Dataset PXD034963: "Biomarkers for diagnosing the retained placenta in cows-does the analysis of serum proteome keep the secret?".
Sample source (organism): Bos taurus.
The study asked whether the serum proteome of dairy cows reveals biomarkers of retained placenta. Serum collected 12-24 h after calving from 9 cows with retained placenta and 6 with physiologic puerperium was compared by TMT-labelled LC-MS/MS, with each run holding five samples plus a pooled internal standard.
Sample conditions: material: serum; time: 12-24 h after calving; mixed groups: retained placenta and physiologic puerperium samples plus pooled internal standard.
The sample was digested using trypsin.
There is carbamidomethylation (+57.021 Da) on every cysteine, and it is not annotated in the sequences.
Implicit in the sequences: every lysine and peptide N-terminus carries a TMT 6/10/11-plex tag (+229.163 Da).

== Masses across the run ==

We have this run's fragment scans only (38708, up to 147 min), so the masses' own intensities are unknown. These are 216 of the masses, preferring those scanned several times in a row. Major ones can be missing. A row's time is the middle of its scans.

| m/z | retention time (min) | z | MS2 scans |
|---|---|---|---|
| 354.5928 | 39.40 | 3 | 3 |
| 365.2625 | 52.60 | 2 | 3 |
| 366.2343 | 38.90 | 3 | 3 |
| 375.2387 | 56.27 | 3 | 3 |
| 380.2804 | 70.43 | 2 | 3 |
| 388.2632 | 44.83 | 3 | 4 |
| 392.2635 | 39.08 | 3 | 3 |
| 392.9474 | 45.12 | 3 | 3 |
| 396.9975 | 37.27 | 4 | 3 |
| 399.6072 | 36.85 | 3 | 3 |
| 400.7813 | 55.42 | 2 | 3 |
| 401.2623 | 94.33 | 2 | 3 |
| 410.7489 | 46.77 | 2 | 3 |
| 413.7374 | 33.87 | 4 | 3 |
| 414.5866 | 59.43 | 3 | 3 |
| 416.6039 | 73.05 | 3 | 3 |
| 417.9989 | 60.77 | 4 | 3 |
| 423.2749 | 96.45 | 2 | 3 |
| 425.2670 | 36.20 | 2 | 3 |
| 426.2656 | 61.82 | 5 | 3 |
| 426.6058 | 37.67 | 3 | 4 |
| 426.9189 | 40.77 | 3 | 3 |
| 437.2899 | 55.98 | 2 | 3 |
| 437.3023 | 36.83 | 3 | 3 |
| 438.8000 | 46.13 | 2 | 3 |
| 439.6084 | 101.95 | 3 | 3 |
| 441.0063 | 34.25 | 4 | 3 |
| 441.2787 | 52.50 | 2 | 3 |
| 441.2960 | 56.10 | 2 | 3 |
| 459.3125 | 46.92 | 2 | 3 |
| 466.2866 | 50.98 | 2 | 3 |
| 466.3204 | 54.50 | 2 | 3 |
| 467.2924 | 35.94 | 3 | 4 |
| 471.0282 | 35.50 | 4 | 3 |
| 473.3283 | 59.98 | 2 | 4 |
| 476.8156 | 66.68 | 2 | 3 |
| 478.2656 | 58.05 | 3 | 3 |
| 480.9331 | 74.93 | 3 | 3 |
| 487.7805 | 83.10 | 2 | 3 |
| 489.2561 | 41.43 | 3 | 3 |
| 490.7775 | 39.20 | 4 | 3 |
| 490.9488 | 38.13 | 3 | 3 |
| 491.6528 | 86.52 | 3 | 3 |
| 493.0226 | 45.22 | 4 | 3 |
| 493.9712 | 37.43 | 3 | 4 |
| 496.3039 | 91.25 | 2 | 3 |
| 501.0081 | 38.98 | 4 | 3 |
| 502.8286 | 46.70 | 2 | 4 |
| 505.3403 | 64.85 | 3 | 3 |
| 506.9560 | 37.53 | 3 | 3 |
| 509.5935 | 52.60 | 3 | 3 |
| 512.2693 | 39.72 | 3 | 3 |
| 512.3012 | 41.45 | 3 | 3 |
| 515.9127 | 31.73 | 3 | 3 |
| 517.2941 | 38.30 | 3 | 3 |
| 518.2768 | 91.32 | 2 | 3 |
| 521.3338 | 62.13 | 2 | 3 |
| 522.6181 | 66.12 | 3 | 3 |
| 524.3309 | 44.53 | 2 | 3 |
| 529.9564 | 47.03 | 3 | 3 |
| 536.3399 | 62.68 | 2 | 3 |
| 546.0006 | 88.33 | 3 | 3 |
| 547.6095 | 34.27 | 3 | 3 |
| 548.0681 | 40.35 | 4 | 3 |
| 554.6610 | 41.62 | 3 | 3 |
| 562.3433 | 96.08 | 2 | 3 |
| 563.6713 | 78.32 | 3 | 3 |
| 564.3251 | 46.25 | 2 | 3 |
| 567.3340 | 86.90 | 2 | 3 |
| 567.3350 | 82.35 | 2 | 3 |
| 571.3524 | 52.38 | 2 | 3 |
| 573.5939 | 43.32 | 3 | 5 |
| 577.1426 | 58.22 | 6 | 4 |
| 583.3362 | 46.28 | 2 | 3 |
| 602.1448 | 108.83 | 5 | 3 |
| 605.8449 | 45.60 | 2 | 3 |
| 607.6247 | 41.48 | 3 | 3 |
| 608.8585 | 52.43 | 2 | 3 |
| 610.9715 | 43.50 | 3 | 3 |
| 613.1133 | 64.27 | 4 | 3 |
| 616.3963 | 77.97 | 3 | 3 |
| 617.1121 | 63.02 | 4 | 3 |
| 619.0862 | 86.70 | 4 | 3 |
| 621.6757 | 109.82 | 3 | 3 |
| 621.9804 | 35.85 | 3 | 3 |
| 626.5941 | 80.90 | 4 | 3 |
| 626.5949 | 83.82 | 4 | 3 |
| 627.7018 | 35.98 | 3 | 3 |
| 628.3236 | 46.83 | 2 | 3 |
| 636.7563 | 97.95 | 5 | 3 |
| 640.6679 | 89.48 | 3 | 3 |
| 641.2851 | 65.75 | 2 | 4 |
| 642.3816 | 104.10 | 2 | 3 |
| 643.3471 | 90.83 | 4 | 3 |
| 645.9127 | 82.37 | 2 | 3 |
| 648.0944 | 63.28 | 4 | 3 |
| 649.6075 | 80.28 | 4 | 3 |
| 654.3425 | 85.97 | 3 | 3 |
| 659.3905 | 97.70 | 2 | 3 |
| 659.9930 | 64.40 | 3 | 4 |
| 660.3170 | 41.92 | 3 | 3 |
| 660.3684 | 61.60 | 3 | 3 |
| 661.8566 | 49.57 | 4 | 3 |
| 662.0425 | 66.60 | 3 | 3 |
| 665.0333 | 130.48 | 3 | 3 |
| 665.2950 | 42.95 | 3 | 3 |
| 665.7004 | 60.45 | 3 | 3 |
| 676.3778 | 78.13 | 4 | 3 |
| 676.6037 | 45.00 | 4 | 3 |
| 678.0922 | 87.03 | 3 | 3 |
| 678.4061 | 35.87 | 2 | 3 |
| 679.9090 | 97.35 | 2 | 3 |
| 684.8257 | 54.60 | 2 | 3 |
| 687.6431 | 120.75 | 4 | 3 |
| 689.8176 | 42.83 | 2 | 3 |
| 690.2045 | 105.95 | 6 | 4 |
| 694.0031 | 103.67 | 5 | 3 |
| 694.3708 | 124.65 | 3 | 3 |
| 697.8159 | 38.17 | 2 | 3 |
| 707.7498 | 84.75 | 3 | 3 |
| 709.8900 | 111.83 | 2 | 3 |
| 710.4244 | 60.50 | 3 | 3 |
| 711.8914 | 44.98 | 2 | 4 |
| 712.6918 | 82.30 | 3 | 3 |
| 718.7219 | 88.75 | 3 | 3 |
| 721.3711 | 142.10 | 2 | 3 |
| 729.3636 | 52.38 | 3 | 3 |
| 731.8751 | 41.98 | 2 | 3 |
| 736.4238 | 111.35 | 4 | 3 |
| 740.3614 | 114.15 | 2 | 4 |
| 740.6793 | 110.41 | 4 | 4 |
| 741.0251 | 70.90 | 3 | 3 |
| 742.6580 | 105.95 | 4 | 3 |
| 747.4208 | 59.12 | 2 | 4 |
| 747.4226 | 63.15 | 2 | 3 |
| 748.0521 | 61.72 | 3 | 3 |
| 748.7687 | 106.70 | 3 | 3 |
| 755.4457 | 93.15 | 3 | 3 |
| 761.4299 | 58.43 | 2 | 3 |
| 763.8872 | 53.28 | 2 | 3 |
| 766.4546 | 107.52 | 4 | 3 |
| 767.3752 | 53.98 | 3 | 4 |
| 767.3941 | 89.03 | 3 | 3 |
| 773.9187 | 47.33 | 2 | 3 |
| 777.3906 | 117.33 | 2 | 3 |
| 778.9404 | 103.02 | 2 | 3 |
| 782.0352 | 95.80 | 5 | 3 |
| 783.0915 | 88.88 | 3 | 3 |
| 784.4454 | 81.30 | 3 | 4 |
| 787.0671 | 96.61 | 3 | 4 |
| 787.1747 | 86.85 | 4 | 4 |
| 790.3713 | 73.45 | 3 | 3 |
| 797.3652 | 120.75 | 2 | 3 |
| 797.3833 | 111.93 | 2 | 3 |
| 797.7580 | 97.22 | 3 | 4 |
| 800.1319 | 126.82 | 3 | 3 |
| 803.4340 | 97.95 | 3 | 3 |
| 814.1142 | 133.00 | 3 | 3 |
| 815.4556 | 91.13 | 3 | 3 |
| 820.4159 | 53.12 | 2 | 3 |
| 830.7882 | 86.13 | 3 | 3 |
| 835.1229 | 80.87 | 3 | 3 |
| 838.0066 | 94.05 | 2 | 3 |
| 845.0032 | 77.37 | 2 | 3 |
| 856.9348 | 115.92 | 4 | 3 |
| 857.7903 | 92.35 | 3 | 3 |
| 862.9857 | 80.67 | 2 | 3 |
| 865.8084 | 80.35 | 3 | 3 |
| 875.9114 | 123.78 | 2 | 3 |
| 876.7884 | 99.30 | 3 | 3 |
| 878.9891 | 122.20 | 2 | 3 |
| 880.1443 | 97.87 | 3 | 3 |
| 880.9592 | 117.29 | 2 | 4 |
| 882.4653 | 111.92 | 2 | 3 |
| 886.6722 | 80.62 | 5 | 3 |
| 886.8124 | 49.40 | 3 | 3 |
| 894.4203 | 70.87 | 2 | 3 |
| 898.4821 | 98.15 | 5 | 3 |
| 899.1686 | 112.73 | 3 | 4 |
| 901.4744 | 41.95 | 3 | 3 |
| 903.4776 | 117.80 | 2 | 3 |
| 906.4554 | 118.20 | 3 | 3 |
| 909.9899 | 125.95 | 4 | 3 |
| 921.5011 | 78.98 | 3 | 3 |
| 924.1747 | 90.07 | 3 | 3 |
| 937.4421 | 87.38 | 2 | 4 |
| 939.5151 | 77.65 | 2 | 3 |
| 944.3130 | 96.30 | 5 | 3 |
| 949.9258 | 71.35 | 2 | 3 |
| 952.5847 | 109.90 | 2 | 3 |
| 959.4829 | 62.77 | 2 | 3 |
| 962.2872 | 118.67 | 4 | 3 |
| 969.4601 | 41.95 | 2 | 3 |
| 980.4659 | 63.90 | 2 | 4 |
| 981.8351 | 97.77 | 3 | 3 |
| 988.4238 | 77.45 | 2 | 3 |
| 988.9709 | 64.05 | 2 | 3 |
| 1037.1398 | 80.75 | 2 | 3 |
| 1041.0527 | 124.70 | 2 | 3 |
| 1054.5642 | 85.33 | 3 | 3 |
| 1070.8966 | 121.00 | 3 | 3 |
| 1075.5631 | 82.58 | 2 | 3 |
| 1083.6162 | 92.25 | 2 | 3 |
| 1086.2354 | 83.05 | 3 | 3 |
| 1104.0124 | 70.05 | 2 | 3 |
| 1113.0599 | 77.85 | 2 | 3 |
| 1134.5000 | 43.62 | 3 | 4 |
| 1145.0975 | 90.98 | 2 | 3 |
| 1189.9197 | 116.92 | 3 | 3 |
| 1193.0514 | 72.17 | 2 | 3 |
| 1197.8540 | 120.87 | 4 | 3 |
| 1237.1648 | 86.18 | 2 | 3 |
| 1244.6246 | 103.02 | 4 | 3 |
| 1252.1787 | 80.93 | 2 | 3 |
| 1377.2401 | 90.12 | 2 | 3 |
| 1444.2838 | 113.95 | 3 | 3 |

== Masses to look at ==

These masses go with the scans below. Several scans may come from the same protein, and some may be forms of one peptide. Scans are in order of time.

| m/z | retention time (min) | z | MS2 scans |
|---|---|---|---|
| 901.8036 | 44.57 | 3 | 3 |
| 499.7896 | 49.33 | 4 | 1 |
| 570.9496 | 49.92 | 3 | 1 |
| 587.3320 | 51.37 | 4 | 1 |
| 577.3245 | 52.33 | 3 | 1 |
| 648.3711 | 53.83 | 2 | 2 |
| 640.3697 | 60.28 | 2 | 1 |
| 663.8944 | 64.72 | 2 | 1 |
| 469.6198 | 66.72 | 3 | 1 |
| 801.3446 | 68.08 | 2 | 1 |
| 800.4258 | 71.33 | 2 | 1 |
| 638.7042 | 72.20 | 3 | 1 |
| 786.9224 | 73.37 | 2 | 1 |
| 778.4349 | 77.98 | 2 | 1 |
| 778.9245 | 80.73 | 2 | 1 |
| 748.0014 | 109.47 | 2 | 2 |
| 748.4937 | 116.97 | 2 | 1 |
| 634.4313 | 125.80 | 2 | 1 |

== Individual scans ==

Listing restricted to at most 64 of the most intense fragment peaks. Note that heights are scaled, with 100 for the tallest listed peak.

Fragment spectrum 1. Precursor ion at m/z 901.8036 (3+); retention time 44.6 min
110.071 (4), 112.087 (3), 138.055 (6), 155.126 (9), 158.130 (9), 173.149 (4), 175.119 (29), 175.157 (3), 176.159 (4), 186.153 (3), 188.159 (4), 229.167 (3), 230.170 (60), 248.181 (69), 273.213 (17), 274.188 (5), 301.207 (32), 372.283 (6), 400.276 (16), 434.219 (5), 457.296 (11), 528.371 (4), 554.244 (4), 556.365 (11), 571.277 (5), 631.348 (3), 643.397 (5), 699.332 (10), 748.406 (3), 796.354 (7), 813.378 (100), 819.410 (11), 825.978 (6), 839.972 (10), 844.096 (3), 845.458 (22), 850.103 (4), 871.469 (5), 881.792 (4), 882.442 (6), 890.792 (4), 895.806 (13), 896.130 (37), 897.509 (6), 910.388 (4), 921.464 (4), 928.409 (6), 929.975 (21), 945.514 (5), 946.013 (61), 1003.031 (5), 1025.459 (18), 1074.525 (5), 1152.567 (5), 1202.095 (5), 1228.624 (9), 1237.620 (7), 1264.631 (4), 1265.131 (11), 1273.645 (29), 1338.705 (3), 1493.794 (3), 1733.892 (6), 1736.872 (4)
What each peak is: nothing assigned
Matches: unassigned

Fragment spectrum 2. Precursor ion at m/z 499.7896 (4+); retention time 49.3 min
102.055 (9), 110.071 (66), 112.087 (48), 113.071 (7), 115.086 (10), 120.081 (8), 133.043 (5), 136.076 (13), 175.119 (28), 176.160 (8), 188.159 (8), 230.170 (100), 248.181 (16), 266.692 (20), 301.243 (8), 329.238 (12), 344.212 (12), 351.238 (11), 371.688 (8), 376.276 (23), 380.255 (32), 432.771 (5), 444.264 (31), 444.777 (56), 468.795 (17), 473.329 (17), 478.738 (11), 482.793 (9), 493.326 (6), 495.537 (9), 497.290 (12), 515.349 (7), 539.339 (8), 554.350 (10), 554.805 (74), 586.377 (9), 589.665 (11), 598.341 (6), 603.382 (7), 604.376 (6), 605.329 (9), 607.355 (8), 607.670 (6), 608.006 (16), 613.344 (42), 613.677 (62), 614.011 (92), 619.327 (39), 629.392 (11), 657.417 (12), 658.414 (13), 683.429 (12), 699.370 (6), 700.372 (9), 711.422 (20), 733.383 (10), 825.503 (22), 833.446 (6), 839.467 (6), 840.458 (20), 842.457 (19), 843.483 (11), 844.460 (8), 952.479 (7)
What each peak is: 175.119: y1 +R, 266.692: y2++ +K, 380.255: y4++ +IN, 444.777: y5++ +E, 344.212: b1 +N, 351.238: b2++ +K, 432.771: b3++ +Y, 497.290: b4++ +E, 554.805: b5++ +D, 619.327: b6++ +E, 515.349: y2-NH3, 629.392: y3-NH3, 495.537: parent-NH3++++, 102.055: Imm-E, 112.087: Imm-R-NH3, 136.076: Imm-Y, 230.170: whole tag
Matches: {"NKYEDEINKR": "99%"}

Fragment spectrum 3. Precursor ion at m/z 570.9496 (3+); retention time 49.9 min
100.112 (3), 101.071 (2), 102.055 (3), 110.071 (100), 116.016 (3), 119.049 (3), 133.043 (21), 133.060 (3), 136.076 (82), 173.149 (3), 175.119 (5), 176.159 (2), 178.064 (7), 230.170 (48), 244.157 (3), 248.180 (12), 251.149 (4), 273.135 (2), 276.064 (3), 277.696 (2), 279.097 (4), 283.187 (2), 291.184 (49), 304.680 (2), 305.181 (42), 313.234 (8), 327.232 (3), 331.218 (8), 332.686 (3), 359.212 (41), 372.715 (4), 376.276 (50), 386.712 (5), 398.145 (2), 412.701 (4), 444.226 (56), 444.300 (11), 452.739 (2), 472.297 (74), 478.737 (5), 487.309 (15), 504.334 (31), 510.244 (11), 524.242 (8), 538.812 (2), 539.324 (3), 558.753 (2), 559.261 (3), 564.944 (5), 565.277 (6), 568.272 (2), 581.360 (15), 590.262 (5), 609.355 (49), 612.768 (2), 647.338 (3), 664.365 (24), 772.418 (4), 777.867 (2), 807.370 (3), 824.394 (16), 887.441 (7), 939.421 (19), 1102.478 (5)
What each peak is: 376.276: y1 +K, 504.334: y2 +Q, 664.365: y3 +C, 332.686: y3++, 824.394: y4 +C, 412.701: y4++, 939.421: y5 +D, 1102.478: y6 +Y, 359.212: b1 +E, 472.297: b2 +L, 609.355: b3 +H, 305.181: b3++, 772.418: b4 +Y, 386.712: b4++, 887.441: b5 +D, 444.226: b5++, 524.242: b6++ +C, 487.309: y2-NH3, 244.157: y2-NH3++, 647.338: y3-NH3, 807.370: y4-NH3, 331.218: a1, 444.300: a2, 581.360: a3, 564.944: parent-H2O+++, 565.277: parent-NH3+++, 251.149: internal-LH, 276.064: internal-DC, 279.097: internal-YD, 101.071: Imm-Q, 102.055: Imm-E, 110.071: Imm-H, 133.043: Imm-C(cam), 136.076: Imm-Y, 230.170: whole tag
Matches: {"ELHYDCCQK": "99%"}

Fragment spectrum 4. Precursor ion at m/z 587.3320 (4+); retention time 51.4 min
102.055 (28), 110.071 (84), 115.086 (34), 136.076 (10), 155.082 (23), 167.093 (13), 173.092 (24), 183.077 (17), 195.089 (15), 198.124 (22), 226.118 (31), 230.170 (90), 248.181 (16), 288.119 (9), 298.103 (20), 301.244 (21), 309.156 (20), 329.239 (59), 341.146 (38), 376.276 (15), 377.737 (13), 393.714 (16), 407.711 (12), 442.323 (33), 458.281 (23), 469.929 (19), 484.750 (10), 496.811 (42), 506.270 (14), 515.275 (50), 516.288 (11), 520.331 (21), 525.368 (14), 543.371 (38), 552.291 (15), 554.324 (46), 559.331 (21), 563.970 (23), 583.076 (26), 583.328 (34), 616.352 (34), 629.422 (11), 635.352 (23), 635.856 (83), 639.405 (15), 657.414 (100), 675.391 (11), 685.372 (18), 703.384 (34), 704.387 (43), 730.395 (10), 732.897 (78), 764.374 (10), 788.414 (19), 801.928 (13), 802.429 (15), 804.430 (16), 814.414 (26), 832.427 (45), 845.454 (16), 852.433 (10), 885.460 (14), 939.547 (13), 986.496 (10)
What each peak is: 376.276: y1 +K, 520.331: y3 +SG, 635.352: y4 +D, 496.811: y5++ +K, 554.324: y6++ +D, 635.856: y7++ +Y, 704.387: y8++ +H, 469.929: y8+++, 732.897: y9++ +G, 845.454: y11++ +PQ, 563.970: y11+++, 329.239: b1 +V, 442.323: b2 +I, 543.371: b3 +T, 657.414: b4 +N, 939.547: b7 +PQG, 788.414: y10-NH3++, 639.405: b4-H2O, 301.244: a1, 629.422: a4, 583.076: parent-NH3++++, 167.093: internal-GH-CO, 195.089: internal-GH, 198.124: internal-PQ-CO, 226.118: internal-PQ, 110.071: Imm-H, 136.076: Imm-Y, 230.170: whole tag, 583.328: parent-NH3++++ iso1
Matches: {"VITNPQGHYDKDSGK": "99%"}

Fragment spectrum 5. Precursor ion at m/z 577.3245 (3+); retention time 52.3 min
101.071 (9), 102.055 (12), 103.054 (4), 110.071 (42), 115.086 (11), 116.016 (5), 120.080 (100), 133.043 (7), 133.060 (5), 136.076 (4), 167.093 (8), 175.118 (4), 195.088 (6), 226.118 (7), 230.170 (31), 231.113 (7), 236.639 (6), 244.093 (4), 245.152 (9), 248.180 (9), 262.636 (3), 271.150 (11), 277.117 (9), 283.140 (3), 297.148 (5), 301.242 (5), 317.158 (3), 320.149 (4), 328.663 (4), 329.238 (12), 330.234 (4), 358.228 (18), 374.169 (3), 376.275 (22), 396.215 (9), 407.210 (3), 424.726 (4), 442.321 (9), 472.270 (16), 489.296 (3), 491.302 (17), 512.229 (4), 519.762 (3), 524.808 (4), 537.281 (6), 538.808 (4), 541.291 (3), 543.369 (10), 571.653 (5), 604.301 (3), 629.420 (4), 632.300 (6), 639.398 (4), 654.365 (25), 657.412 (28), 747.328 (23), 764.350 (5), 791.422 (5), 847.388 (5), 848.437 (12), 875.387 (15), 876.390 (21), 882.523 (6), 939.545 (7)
Compared with scan 4, this peptide measures about 616.35 Da lighter. Shared peaks include that scan's b1, b2, b3, b4, b7 and y1. Moved by the same mass, divided by the ion's charge: scan 4's y8++ to 396.215 (y4++ here), y9++ to 424.726 (y5++ here), y11++ to 537.281 (y7++ here).
What each peak is: 376.275: y1 +K, 491.302: y2 +D, 654.365: y3 +Y, 791.422: y4 +H, 396.215: y4++, 848.437: y5 +G, 424.726: y5++, 537.281: y7++ +PQ, 329.238: b1 +V, 442.321: b2 +I, 543.369: b3 +T, 657.412: b4 +N, 882.523: b6 +PQ, 939.545: b7 +G, 538.808: b8++ +H, 639.398: b4-H2O, 301.242: a1, 629.420: a4, 571.653: parent-NH3+++, 283.140: internal-PQG, 101.071: Imm-Q, 110.071: Imm-H, 136.076: Imm-Y, 230.170: whole tag
Matches: {"VITNPQGHYDK": "99%"}

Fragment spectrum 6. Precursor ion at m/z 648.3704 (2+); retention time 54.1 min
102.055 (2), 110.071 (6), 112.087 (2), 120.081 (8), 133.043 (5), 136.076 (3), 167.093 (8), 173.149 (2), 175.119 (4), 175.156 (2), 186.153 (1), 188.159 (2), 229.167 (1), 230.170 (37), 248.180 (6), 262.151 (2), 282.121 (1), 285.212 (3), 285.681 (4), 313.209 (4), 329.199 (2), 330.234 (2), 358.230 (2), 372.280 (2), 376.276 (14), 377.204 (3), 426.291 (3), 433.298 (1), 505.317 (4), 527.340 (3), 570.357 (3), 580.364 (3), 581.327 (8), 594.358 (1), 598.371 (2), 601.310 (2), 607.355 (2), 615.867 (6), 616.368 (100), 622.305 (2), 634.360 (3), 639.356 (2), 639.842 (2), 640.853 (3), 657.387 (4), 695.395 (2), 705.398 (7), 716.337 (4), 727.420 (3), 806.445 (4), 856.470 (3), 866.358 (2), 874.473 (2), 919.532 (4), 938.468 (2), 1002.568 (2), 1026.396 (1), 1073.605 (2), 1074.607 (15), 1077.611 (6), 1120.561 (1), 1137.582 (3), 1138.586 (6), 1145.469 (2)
What each peak is: 376.276: y1 +K, 505.317: y2 +E, 634.360: y3 +E, 705.398: y4 +A, 806.445: y5 +T, 919.532: y6 +L, 377.204: b1 +M[Oxidation], 426.291: b2-CH4SO, 527.340: b3-CH4SO, 598.371: b4-CH4SO, 727.420: b5-CH4SO, 616.368: parent-CH4SO++, 639.356: parent-H2O++, 102.055: Imm-E, 230.170: whole tag
Matches: {"M[Oxidation]LTAEEK": "90%"}

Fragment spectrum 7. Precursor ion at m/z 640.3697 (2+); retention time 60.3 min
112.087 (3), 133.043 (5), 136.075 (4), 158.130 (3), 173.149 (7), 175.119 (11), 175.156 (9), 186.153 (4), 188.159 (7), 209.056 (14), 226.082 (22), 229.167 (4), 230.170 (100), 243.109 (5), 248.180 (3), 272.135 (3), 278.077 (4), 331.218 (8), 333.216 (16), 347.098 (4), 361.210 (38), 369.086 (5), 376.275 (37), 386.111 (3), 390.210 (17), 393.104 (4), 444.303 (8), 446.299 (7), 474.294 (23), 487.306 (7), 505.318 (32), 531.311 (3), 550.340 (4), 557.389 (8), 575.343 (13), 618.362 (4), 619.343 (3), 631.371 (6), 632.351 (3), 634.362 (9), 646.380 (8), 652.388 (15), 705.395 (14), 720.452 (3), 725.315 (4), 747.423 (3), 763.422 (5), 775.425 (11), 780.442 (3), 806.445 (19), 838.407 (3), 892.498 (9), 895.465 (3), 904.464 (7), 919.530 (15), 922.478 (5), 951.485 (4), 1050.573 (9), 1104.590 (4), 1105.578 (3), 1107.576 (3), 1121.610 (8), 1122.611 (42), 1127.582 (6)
Compared with scan 6, the neutral mass is about 16.00 Da lighter. Recurring here: that scan's y1, y2, y3, y4, y5 and y6. Shifted by that mass: scan 6's b1 to 361.210.
What each peak is: 376.275: y1 +K, 505.318: y2 +E, 634.362: y3 +E, 705.395: y4 +A, 806.445: y5 +T, 919.530: y6 +L, 361.210: b1 +M, 474.294: b2 +L, 575.343: b3 +T, 646.380: b4 +A, 775.425: b5 +E, 904.464: b6 +E, 487.306: y2-H2O, 333.216: a1, 446.299: a2, 747.423: a5, 230.170: whole tag
Matches: {"MLTAEEK": "99%"}

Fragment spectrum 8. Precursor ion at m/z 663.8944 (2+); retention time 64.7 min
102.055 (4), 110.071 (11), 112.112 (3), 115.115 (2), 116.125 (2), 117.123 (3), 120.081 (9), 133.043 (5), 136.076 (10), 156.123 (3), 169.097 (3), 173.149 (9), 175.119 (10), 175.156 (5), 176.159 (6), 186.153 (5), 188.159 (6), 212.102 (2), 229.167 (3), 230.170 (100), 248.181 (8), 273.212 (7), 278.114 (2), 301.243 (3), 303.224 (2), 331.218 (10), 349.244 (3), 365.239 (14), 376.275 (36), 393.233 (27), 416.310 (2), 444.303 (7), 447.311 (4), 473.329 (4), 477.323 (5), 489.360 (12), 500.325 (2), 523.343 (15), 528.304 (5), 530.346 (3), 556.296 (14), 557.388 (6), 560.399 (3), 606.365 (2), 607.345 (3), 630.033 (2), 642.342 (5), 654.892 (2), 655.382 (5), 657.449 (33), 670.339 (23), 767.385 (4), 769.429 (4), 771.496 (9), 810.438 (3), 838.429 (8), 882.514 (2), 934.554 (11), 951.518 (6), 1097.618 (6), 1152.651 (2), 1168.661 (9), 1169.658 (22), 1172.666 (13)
What each peak is: 376.275: y1 +K, 489.360: y2 +L, 657.449: y4 +AP, 771.496: y5 +N, 934.554: y6 +Y, 393.233: b1 +Y, 556.296: b2 +Y, 670.339: b3 +N, 838.429: b5 +AP, 951.518: b6 +L, 365.239: a1, 528.304: a2, 642.342: a3, 810.438: a5, 654.892: parent-H2O++, 655.382: parent-NH3++, 136.076: Imm-Y, 230.170: whole tag
Matches: {"YYNAPLK": "60%", "YYNPALK": "40%"}
The peaks leave doubt about the order of one residue pair.

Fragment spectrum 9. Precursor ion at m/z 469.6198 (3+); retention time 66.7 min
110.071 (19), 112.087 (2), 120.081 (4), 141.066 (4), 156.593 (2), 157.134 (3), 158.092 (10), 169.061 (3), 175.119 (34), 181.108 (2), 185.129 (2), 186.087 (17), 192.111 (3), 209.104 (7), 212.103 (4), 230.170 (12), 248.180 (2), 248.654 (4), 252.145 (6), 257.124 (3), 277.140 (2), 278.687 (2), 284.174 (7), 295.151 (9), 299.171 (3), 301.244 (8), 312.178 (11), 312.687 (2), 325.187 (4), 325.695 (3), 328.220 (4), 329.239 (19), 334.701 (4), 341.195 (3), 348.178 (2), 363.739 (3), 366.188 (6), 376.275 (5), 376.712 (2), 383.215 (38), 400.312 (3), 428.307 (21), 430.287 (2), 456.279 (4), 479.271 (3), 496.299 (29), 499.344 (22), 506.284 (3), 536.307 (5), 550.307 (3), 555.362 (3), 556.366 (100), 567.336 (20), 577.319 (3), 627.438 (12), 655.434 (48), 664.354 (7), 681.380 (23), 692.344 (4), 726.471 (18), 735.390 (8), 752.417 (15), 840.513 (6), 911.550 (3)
What each peak is: 175.119: y1 +R, 312.178: y2 +H, 156.593: y2++, 383.215: y3 +A, 192.111: y3++, 496.299: y4 +L, 248.654: y4++, 567.336: y5 +A, 284.174: y5++, 681.380: y6 +N, 341.195: y6++, 752.417: y7 +A, 376.712: y7++, 329.239: b1 +V, 428.307: b2 +V, 499.344: b3 +A, 556.366: b4 +G, 655.434: b5 +V, 726.471: b6 +A, 840.513: b7 +N, 911.550: b8 +A, 158.092: y1-NH3, 295.151: y2-NH3, 366.188: y3-NH3, 479.271: y4-NH3, 550.307: y5-NH3, 664.354: y6-NH3, 735.390: y7-NH3, 301.244: a1, 400.312: a2, 627.438: a5, 157.134: internal-AL-CO, 181.108: internal-AH-CO, 185.129: internal-AL, 186.087: internal-AN, 209.104: internal-AH, 257.124: internal-ANA, 299.171: internal-NAL, 110.071: Imm-H, 112.087: Imm-R-NH3, 230.170: whole tag
Matches: {"VVAGVANALAHR": "99%"}

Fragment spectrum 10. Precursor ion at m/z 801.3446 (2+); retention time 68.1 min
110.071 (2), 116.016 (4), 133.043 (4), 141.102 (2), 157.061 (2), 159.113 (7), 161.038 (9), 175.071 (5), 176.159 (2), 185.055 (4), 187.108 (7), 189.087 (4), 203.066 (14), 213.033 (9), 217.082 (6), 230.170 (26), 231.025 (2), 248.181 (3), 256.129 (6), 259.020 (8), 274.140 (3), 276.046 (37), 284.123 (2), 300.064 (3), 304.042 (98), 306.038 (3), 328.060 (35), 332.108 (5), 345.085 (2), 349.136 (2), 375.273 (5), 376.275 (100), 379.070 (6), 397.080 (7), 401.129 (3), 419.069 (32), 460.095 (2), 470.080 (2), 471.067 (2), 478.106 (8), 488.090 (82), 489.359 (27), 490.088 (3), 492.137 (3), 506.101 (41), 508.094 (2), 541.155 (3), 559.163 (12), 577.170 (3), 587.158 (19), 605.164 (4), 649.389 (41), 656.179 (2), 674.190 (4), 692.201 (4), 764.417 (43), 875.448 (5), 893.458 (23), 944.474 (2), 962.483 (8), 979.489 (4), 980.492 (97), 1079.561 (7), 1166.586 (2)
What each peak is: nothing assigned
Matches: no confident match

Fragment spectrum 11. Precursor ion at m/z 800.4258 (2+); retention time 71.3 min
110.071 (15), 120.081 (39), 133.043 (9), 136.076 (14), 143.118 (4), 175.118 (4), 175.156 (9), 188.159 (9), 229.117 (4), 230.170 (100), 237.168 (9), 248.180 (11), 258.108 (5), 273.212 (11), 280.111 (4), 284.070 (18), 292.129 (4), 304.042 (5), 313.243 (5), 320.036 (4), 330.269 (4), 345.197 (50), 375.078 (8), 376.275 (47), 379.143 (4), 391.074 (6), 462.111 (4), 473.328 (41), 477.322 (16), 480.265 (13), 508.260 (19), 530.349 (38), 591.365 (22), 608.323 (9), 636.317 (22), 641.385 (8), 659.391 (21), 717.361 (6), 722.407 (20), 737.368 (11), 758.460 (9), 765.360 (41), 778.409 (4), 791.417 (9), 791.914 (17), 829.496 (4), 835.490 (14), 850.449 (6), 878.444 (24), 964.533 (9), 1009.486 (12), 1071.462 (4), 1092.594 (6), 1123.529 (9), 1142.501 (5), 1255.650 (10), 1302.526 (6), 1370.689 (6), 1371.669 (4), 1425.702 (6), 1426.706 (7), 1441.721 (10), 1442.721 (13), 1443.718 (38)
What each peak is: 376.275: y1 +K, 477.322: y2 +T, 591.365: y3 +N, 722.407: y4 +M, 835.490: y5 +L, 964.533: y6 +E, 1092.594: y7 +Q, 1255.650: y8 +Y, 345.197: b1 +D, 508.260: b2 +Y, 636.317: b3 +Q, 765.360: b4 +E, 878.444: b5 +L, 1009.486: b6 +M, 1123.529: b7 +N, 480.265: a2, 608.323: a3, 737.368: a4, 850.449: a5, 791.417: parent-H2O++, 791.914: parent-NH3++, 258.108: internal-QE, 292.129: internal-YQ, 136.076: Imm-Y, 230.170: whole tag
Matches: {"DYQELMNTK": "99%"}

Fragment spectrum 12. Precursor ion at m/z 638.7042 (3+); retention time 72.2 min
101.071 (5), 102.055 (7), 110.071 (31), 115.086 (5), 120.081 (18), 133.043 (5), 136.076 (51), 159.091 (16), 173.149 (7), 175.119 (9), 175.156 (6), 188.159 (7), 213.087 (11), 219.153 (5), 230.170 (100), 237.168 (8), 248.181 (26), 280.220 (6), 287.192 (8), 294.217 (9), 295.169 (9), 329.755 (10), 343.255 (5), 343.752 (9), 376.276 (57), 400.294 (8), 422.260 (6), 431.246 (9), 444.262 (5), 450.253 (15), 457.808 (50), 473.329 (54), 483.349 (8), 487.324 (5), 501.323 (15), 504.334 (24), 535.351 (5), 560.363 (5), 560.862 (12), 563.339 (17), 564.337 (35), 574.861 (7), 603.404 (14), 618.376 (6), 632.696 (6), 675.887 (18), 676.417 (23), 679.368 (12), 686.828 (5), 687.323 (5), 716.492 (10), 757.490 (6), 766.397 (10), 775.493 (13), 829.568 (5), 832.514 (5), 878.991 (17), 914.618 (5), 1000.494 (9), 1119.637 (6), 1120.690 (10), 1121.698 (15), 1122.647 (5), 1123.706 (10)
What each peak is: 376.276: y1 +K, 564.337: y3 +GM, 679.368: y4 +N[Deamidated], 766.397: y5 +S, 1000.494: y7 +SF, 294.217: b1++ +K, 343.752: b2++ +V, 400.294: b3++ +L, 457.808: b4++ +D, 501.323: b5++ +S, 574.861: b6++ +F, 618.376: b7++ +S, 675.887: b8++ +N[Deamidated], 632.696: parent-H2O+++, 120.081: Imm-F, 230.170: whole tag
Matches: {"KVLDSFSN[Deamidated]GMK": "99%"}

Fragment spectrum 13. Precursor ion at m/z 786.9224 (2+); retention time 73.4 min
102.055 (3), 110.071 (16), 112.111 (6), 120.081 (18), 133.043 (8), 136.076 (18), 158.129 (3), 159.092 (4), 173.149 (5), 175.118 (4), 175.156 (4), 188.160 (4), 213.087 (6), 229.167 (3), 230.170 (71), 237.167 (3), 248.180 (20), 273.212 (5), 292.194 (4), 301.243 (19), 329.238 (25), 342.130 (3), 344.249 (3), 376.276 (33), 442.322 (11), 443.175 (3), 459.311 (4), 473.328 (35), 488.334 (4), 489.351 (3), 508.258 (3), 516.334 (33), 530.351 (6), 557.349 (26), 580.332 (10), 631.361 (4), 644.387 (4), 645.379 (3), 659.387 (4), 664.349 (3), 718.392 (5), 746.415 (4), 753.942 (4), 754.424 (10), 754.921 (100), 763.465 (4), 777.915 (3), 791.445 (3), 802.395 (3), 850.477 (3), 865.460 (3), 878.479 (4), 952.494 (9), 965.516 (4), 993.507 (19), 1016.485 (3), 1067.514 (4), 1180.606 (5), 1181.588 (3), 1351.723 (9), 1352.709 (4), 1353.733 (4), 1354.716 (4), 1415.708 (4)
What each peak is: 376.276: y1 +K, 580.332: y3 +GM[Oxidation], 1016.485: y7, 329.238: b1 +V, 442.322: b2 +L, 557.349: b3 +D, 644.387: b4 +S, 791.445: b5 +F, 878.479: b6 +S, 993.507: b7 +N[Deamidated], 459.311: y2-CH4SO, 516.334: y3-CH4SO, 631.361: y4-CH4SO, 718.392: y5-CH4SO, 865.460: y6-CH4SO, 952.494: y7-CH4SO, 1067.514: y8-CH4SO, 1180.606: y9-CH4SO, 301.243: a1, 965.516: a7, 754.921: parent-CH4SO++, 777.915: parent-H2O++, 120.081: Imm-F, 230.170: whole tag
Matches: {"VLDSFSN[Deamidated]GM[Oxidation]K": "99%"}

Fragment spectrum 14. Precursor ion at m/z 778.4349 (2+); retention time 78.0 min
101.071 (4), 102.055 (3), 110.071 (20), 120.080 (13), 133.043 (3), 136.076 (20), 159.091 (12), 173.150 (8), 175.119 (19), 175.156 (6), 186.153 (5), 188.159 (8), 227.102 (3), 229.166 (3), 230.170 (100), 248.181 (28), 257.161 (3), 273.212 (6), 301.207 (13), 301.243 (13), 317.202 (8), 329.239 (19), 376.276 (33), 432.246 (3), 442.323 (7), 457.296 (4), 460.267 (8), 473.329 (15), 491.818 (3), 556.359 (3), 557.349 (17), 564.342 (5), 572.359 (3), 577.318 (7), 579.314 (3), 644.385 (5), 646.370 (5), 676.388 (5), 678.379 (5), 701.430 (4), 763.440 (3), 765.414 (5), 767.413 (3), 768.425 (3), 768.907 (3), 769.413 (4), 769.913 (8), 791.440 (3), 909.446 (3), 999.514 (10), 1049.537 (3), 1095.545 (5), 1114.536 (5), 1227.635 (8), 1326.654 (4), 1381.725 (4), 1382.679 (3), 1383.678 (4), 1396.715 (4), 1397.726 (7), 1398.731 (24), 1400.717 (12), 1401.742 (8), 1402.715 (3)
Relative to scan 13, this peptide measures about 16.98 Da lighter. Shared peaks include that scan's b1, b2, b3, b4, b5 and y1. Shifted by that mass: scan 13's y7 to 999.514.
What each peak is: 376.276: y1 +K, 564.342: y3 +GM, 678.379: y4 +N, 765.414: y5 +S, 999.514: y7 +SF, 1114.536: y8 +D, 1227.635: y9 +L, 329.239: b1 +V, 442.323: b2 +L, 557.349: b3 +D, 644.385: b4 +S, 791.440: b5 +F, 1049.537: b8 +SNG, 301.243: a1, 769.413: parent-H2O++, 769.913: parent-NH3++, 120.080: Imm-F, 230.170: whole tag
Matches: {"VLDSFSNGMK": "99%"}

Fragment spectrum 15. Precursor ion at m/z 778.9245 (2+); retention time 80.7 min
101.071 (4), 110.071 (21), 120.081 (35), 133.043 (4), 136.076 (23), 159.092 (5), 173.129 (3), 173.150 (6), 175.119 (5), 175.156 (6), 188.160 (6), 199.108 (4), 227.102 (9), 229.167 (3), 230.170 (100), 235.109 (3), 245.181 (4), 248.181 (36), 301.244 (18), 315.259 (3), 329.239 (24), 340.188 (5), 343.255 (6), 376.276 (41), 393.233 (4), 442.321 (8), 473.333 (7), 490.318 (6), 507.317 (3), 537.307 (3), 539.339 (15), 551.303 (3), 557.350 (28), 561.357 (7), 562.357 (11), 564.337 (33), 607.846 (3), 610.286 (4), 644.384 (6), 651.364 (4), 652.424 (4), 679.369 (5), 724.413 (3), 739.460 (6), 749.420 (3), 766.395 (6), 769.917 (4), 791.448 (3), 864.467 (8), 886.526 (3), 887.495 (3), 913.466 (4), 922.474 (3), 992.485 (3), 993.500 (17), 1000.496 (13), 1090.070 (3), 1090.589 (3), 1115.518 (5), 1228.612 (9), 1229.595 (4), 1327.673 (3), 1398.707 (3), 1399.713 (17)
Compared with scan 14, the neutral mass is about 0.98 Da heavier. Shared peaks include that scan's b1, b2, b3, b4, b5, y1 and y3. Moved by the same mass: scan 14's y4 to 679.369, y5 to 766.395, y7 to 1000.496, y8 to 1115.518, y9 to 1228.612.
What each peak is: 376.276: y1 +K, 507.317: y2 +M, 564.337: y3 +G, 679.369: y4 +N[Deamidated], 766.395: y5 +S, 913.466: y6 +F, 1000.496: y7 +S, 1115.518: y8 +D, 1228.612: y9 +L, 329.239: b1 +V, 442.321: b2 +L, 557.350: b3 +D, 644.384: b4 +S, 791.448: b5 +F, 993.500: b7 +SN[Deamidated], 539.339: b3-H2O, 301.244: a1, 769.917: parent-H2O++, 235.109: internal-SF, 120.081: Imm-F, 230.170: whole tag
Matches: {"VLDSFSN[Deamidated]GMK": "99%"}

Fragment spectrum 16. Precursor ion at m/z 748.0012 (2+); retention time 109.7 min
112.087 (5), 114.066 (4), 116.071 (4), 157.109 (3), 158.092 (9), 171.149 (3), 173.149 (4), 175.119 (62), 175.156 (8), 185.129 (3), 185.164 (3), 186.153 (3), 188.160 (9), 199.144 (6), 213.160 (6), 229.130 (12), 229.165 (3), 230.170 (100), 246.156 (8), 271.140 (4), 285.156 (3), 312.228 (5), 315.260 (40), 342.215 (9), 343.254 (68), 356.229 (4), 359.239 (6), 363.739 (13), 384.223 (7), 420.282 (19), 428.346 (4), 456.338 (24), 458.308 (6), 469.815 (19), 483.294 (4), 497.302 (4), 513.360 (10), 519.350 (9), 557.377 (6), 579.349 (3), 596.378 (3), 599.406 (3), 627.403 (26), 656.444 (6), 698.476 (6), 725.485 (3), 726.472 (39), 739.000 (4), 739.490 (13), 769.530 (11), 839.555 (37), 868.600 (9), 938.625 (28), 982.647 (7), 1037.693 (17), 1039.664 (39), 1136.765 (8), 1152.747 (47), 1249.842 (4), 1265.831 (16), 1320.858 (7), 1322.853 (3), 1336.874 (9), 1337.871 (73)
What each peak is: 175.119: y1 +R, 246.156: y2 +A, 359.239: y3 +L, 458.308: y4 +V, 557.377: y5 +V, 656.444: y6 +V, 769.530: y7 +L, 868.600: y8 +V, 982.647: y9 +N, 1039.664: y10 +G, 1152.747: y11 +L, 343.254: b1 +L, 456.338: b2 +L, 513.360: b3 +G, 627.403: b4 +N, 726.472: b5 +V, 839.555: b6 +L, 938.625: b7 +V, 1037.693: b8 +V, 1136.765: b9 +V, 1249.842: b10 +L, 157.109: y1-H2O, 158.092: y1-NH3, 229.130: y2-NH3, 342.215: y3-NH3, 315.260: a1, 428.346: a2, 599.406: a4, 698.476: a5, 739.000: parent-H2O++, 739.490: parent-NH3++, 171.149: internal-VV-CO, 185.129: internal-LA, 185.164: internal-VL-CO, 199.144: internal-VV, 213.160: internal-VL, 271.140: internal-GNV, 285.156: internal-LGN, 312.228: internal-VLV, 384.223: internal-LGNV, 112.087: Imm-R-NH3, 230.170: whole tag
Matches: {"LLGNVLVVVLAR": "99%"}

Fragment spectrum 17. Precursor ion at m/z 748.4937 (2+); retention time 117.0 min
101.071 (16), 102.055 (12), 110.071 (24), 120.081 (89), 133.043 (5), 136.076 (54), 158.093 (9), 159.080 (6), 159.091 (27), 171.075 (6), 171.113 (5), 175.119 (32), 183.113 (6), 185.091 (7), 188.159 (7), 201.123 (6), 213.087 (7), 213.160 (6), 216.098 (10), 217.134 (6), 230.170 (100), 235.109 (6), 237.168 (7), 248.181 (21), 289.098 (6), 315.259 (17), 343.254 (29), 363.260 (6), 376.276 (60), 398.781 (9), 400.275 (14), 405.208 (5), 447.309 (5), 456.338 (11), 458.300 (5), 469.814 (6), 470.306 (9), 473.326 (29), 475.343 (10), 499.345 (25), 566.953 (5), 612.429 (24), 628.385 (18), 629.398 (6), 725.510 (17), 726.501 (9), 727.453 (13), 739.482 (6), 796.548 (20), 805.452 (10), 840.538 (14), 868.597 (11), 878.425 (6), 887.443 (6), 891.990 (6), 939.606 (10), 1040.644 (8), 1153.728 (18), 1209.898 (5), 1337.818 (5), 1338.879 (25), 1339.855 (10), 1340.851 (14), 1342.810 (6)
Compared with scan 16, the neutral mass is about 0.98 Da heavier. Shared peaks include that scan's b1, b2, y1 and y8. Shifted by that mass: scan 16's b4 to 628.385, b5 to 727.453, b6 to 840.538, b7 to 939.606, y10 to 1040.644.
What each peak is: 175.119: y1 +R, 868.597: y8, 1040.644: y10 +GN[Deamidated], 1153.728: y11 +L, 343.254: b1 +L, 456.338: b2 +L, 628.385: b4 +GN[Deamidated], 727.453: b5 +V, 840.538: b6 +L, 939.606: b7 +V, 158.093: y1-NH3, 315.259: a1, 739.482: parent-H2O++, 230.170: whole tag
Matches: {"LLGN[Deamidated]VLVVVLAR": "98%"}

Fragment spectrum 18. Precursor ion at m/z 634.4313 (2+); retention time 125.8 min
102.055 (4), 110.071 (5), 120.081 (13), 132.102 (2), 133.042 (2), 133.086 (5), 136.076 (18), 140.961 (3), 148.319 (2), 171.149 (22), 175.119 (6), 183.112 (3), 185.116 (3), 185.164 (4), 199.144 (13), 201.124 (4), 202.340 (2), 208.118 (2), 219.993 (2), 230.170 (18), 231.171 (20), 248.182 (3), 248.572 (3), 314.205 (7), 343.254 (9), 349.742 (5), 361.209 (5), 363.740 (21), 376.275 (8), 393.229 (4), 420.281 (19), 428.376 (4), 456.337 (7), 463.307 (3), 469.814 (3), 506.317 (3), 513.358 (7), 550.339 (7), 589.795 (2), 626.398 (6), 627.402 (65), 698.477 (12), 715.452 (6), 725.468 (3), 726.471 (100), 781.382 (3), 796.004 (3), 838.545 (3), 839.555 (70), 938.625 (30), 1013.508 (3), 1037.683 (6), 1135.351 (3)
Compared with scan 16, this peptide measures about 227.14 Da lighter. Recurring here: that scan's b1, b2, b3, b4, b5, b6, b7 and b8. Shifted by that mass: that scan's y3 to 132.102 (y1 here), y4 to 231.171 (y2 here).
What each peak is: 132.102: y1 +L, 231.171: y2 +V, 343.254: b1 +L, 456.337: b2 +L, 513.358: b3 +G, 627.402: b4 +N, 726.471: b5 +V, 839.555: b6 +L, 938.625: b7 +V, 1037.683: b8 +V, 698.477: a5, 171.149: internal-VV-CO, 199.144: internal-VV, 230.170: whole tag
Matches: {"LLGNVLVVVL": "99%"}

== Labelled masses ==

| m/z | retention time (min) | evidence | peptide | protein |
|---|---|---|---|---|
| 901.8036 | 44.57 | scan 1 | unassigned | - |
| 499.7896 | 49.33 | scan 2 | NKYEDEINKR | KRT1 of Homo sapiens (or a close relative), a contaminant |
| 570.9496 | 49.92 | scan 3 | ELHYDCCQK | CD59 |
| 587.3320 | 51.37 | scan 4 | VITNPQGHYDKDSGK | C1QB |
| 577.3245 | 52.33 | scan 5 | VITNPQGHYDK | C1QB |
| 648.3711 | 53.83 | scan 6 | M[Oxidation]LTAEEK | HBB (or a close relative) |
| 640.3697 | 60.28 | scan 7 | MLTAEEK | HBB (or a close relative) |
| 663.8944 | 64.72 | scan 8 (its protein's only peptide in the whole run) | YYNAPLK (uncertain) | SUSD1, if the peptide is right (rests on one peptide) |
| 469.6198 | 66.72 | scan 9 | VVAGVANALAHR | HBB (or a close relative) |
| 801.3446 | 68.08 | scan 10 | unassigned | - |
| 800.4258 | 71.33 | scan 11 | DYQELMNTK | KRT1 of Homo sapiens (or a close relative), a contaminant |
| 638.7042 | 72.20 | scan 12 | KVLDSFSN[Deamidated]GMK | HBB (or a close relative) |
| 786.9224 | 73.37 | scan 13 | VLDSFSN[Deamidated]GM[Oxidation]K | HBB (or a close relative) |
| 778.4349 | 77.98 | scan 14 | VLDSFSNGMK | HBB (or a close relative) |
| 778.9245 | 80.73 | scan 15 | VLDSFSN[Deamidated]GMK | HBB (or a close relative) |
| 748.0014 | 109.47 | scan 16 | LLGNVLVVVLAR | HBB (or a close relative) |
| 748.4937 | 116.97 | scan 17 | LLGN[Deamidated]VLVVVLAR | HBB (or a close relative) |
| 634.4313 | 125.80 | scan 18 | LLGNVLVVVL | HBB (or a close relative) |

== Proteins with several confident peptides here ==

- Scans 2 and 11: 2 peptides of Keratin, type II cytoskeletal 1 (KRT1, P04264, Homo sapiens), a common contaminant. These scans cover residues 268-277 and 464-472 of its 644 residues.
- Scans 4 and 5: 2 peptides of Complement C1q B chain (C1QB, A0AAA9TM63). These scans cover residues 141-155 of its 246 residues.
- Scans 6, 7, 9, 12, 13, 14, 15, 16, 17 and 18: 6 peptides of Hemoglobin subunit beta (HBB, P02070). These scans cover residues 1-7, 65-75, 104-115 and 132-143 of its 145 residues. 2 of the peptides could also come from a close relative.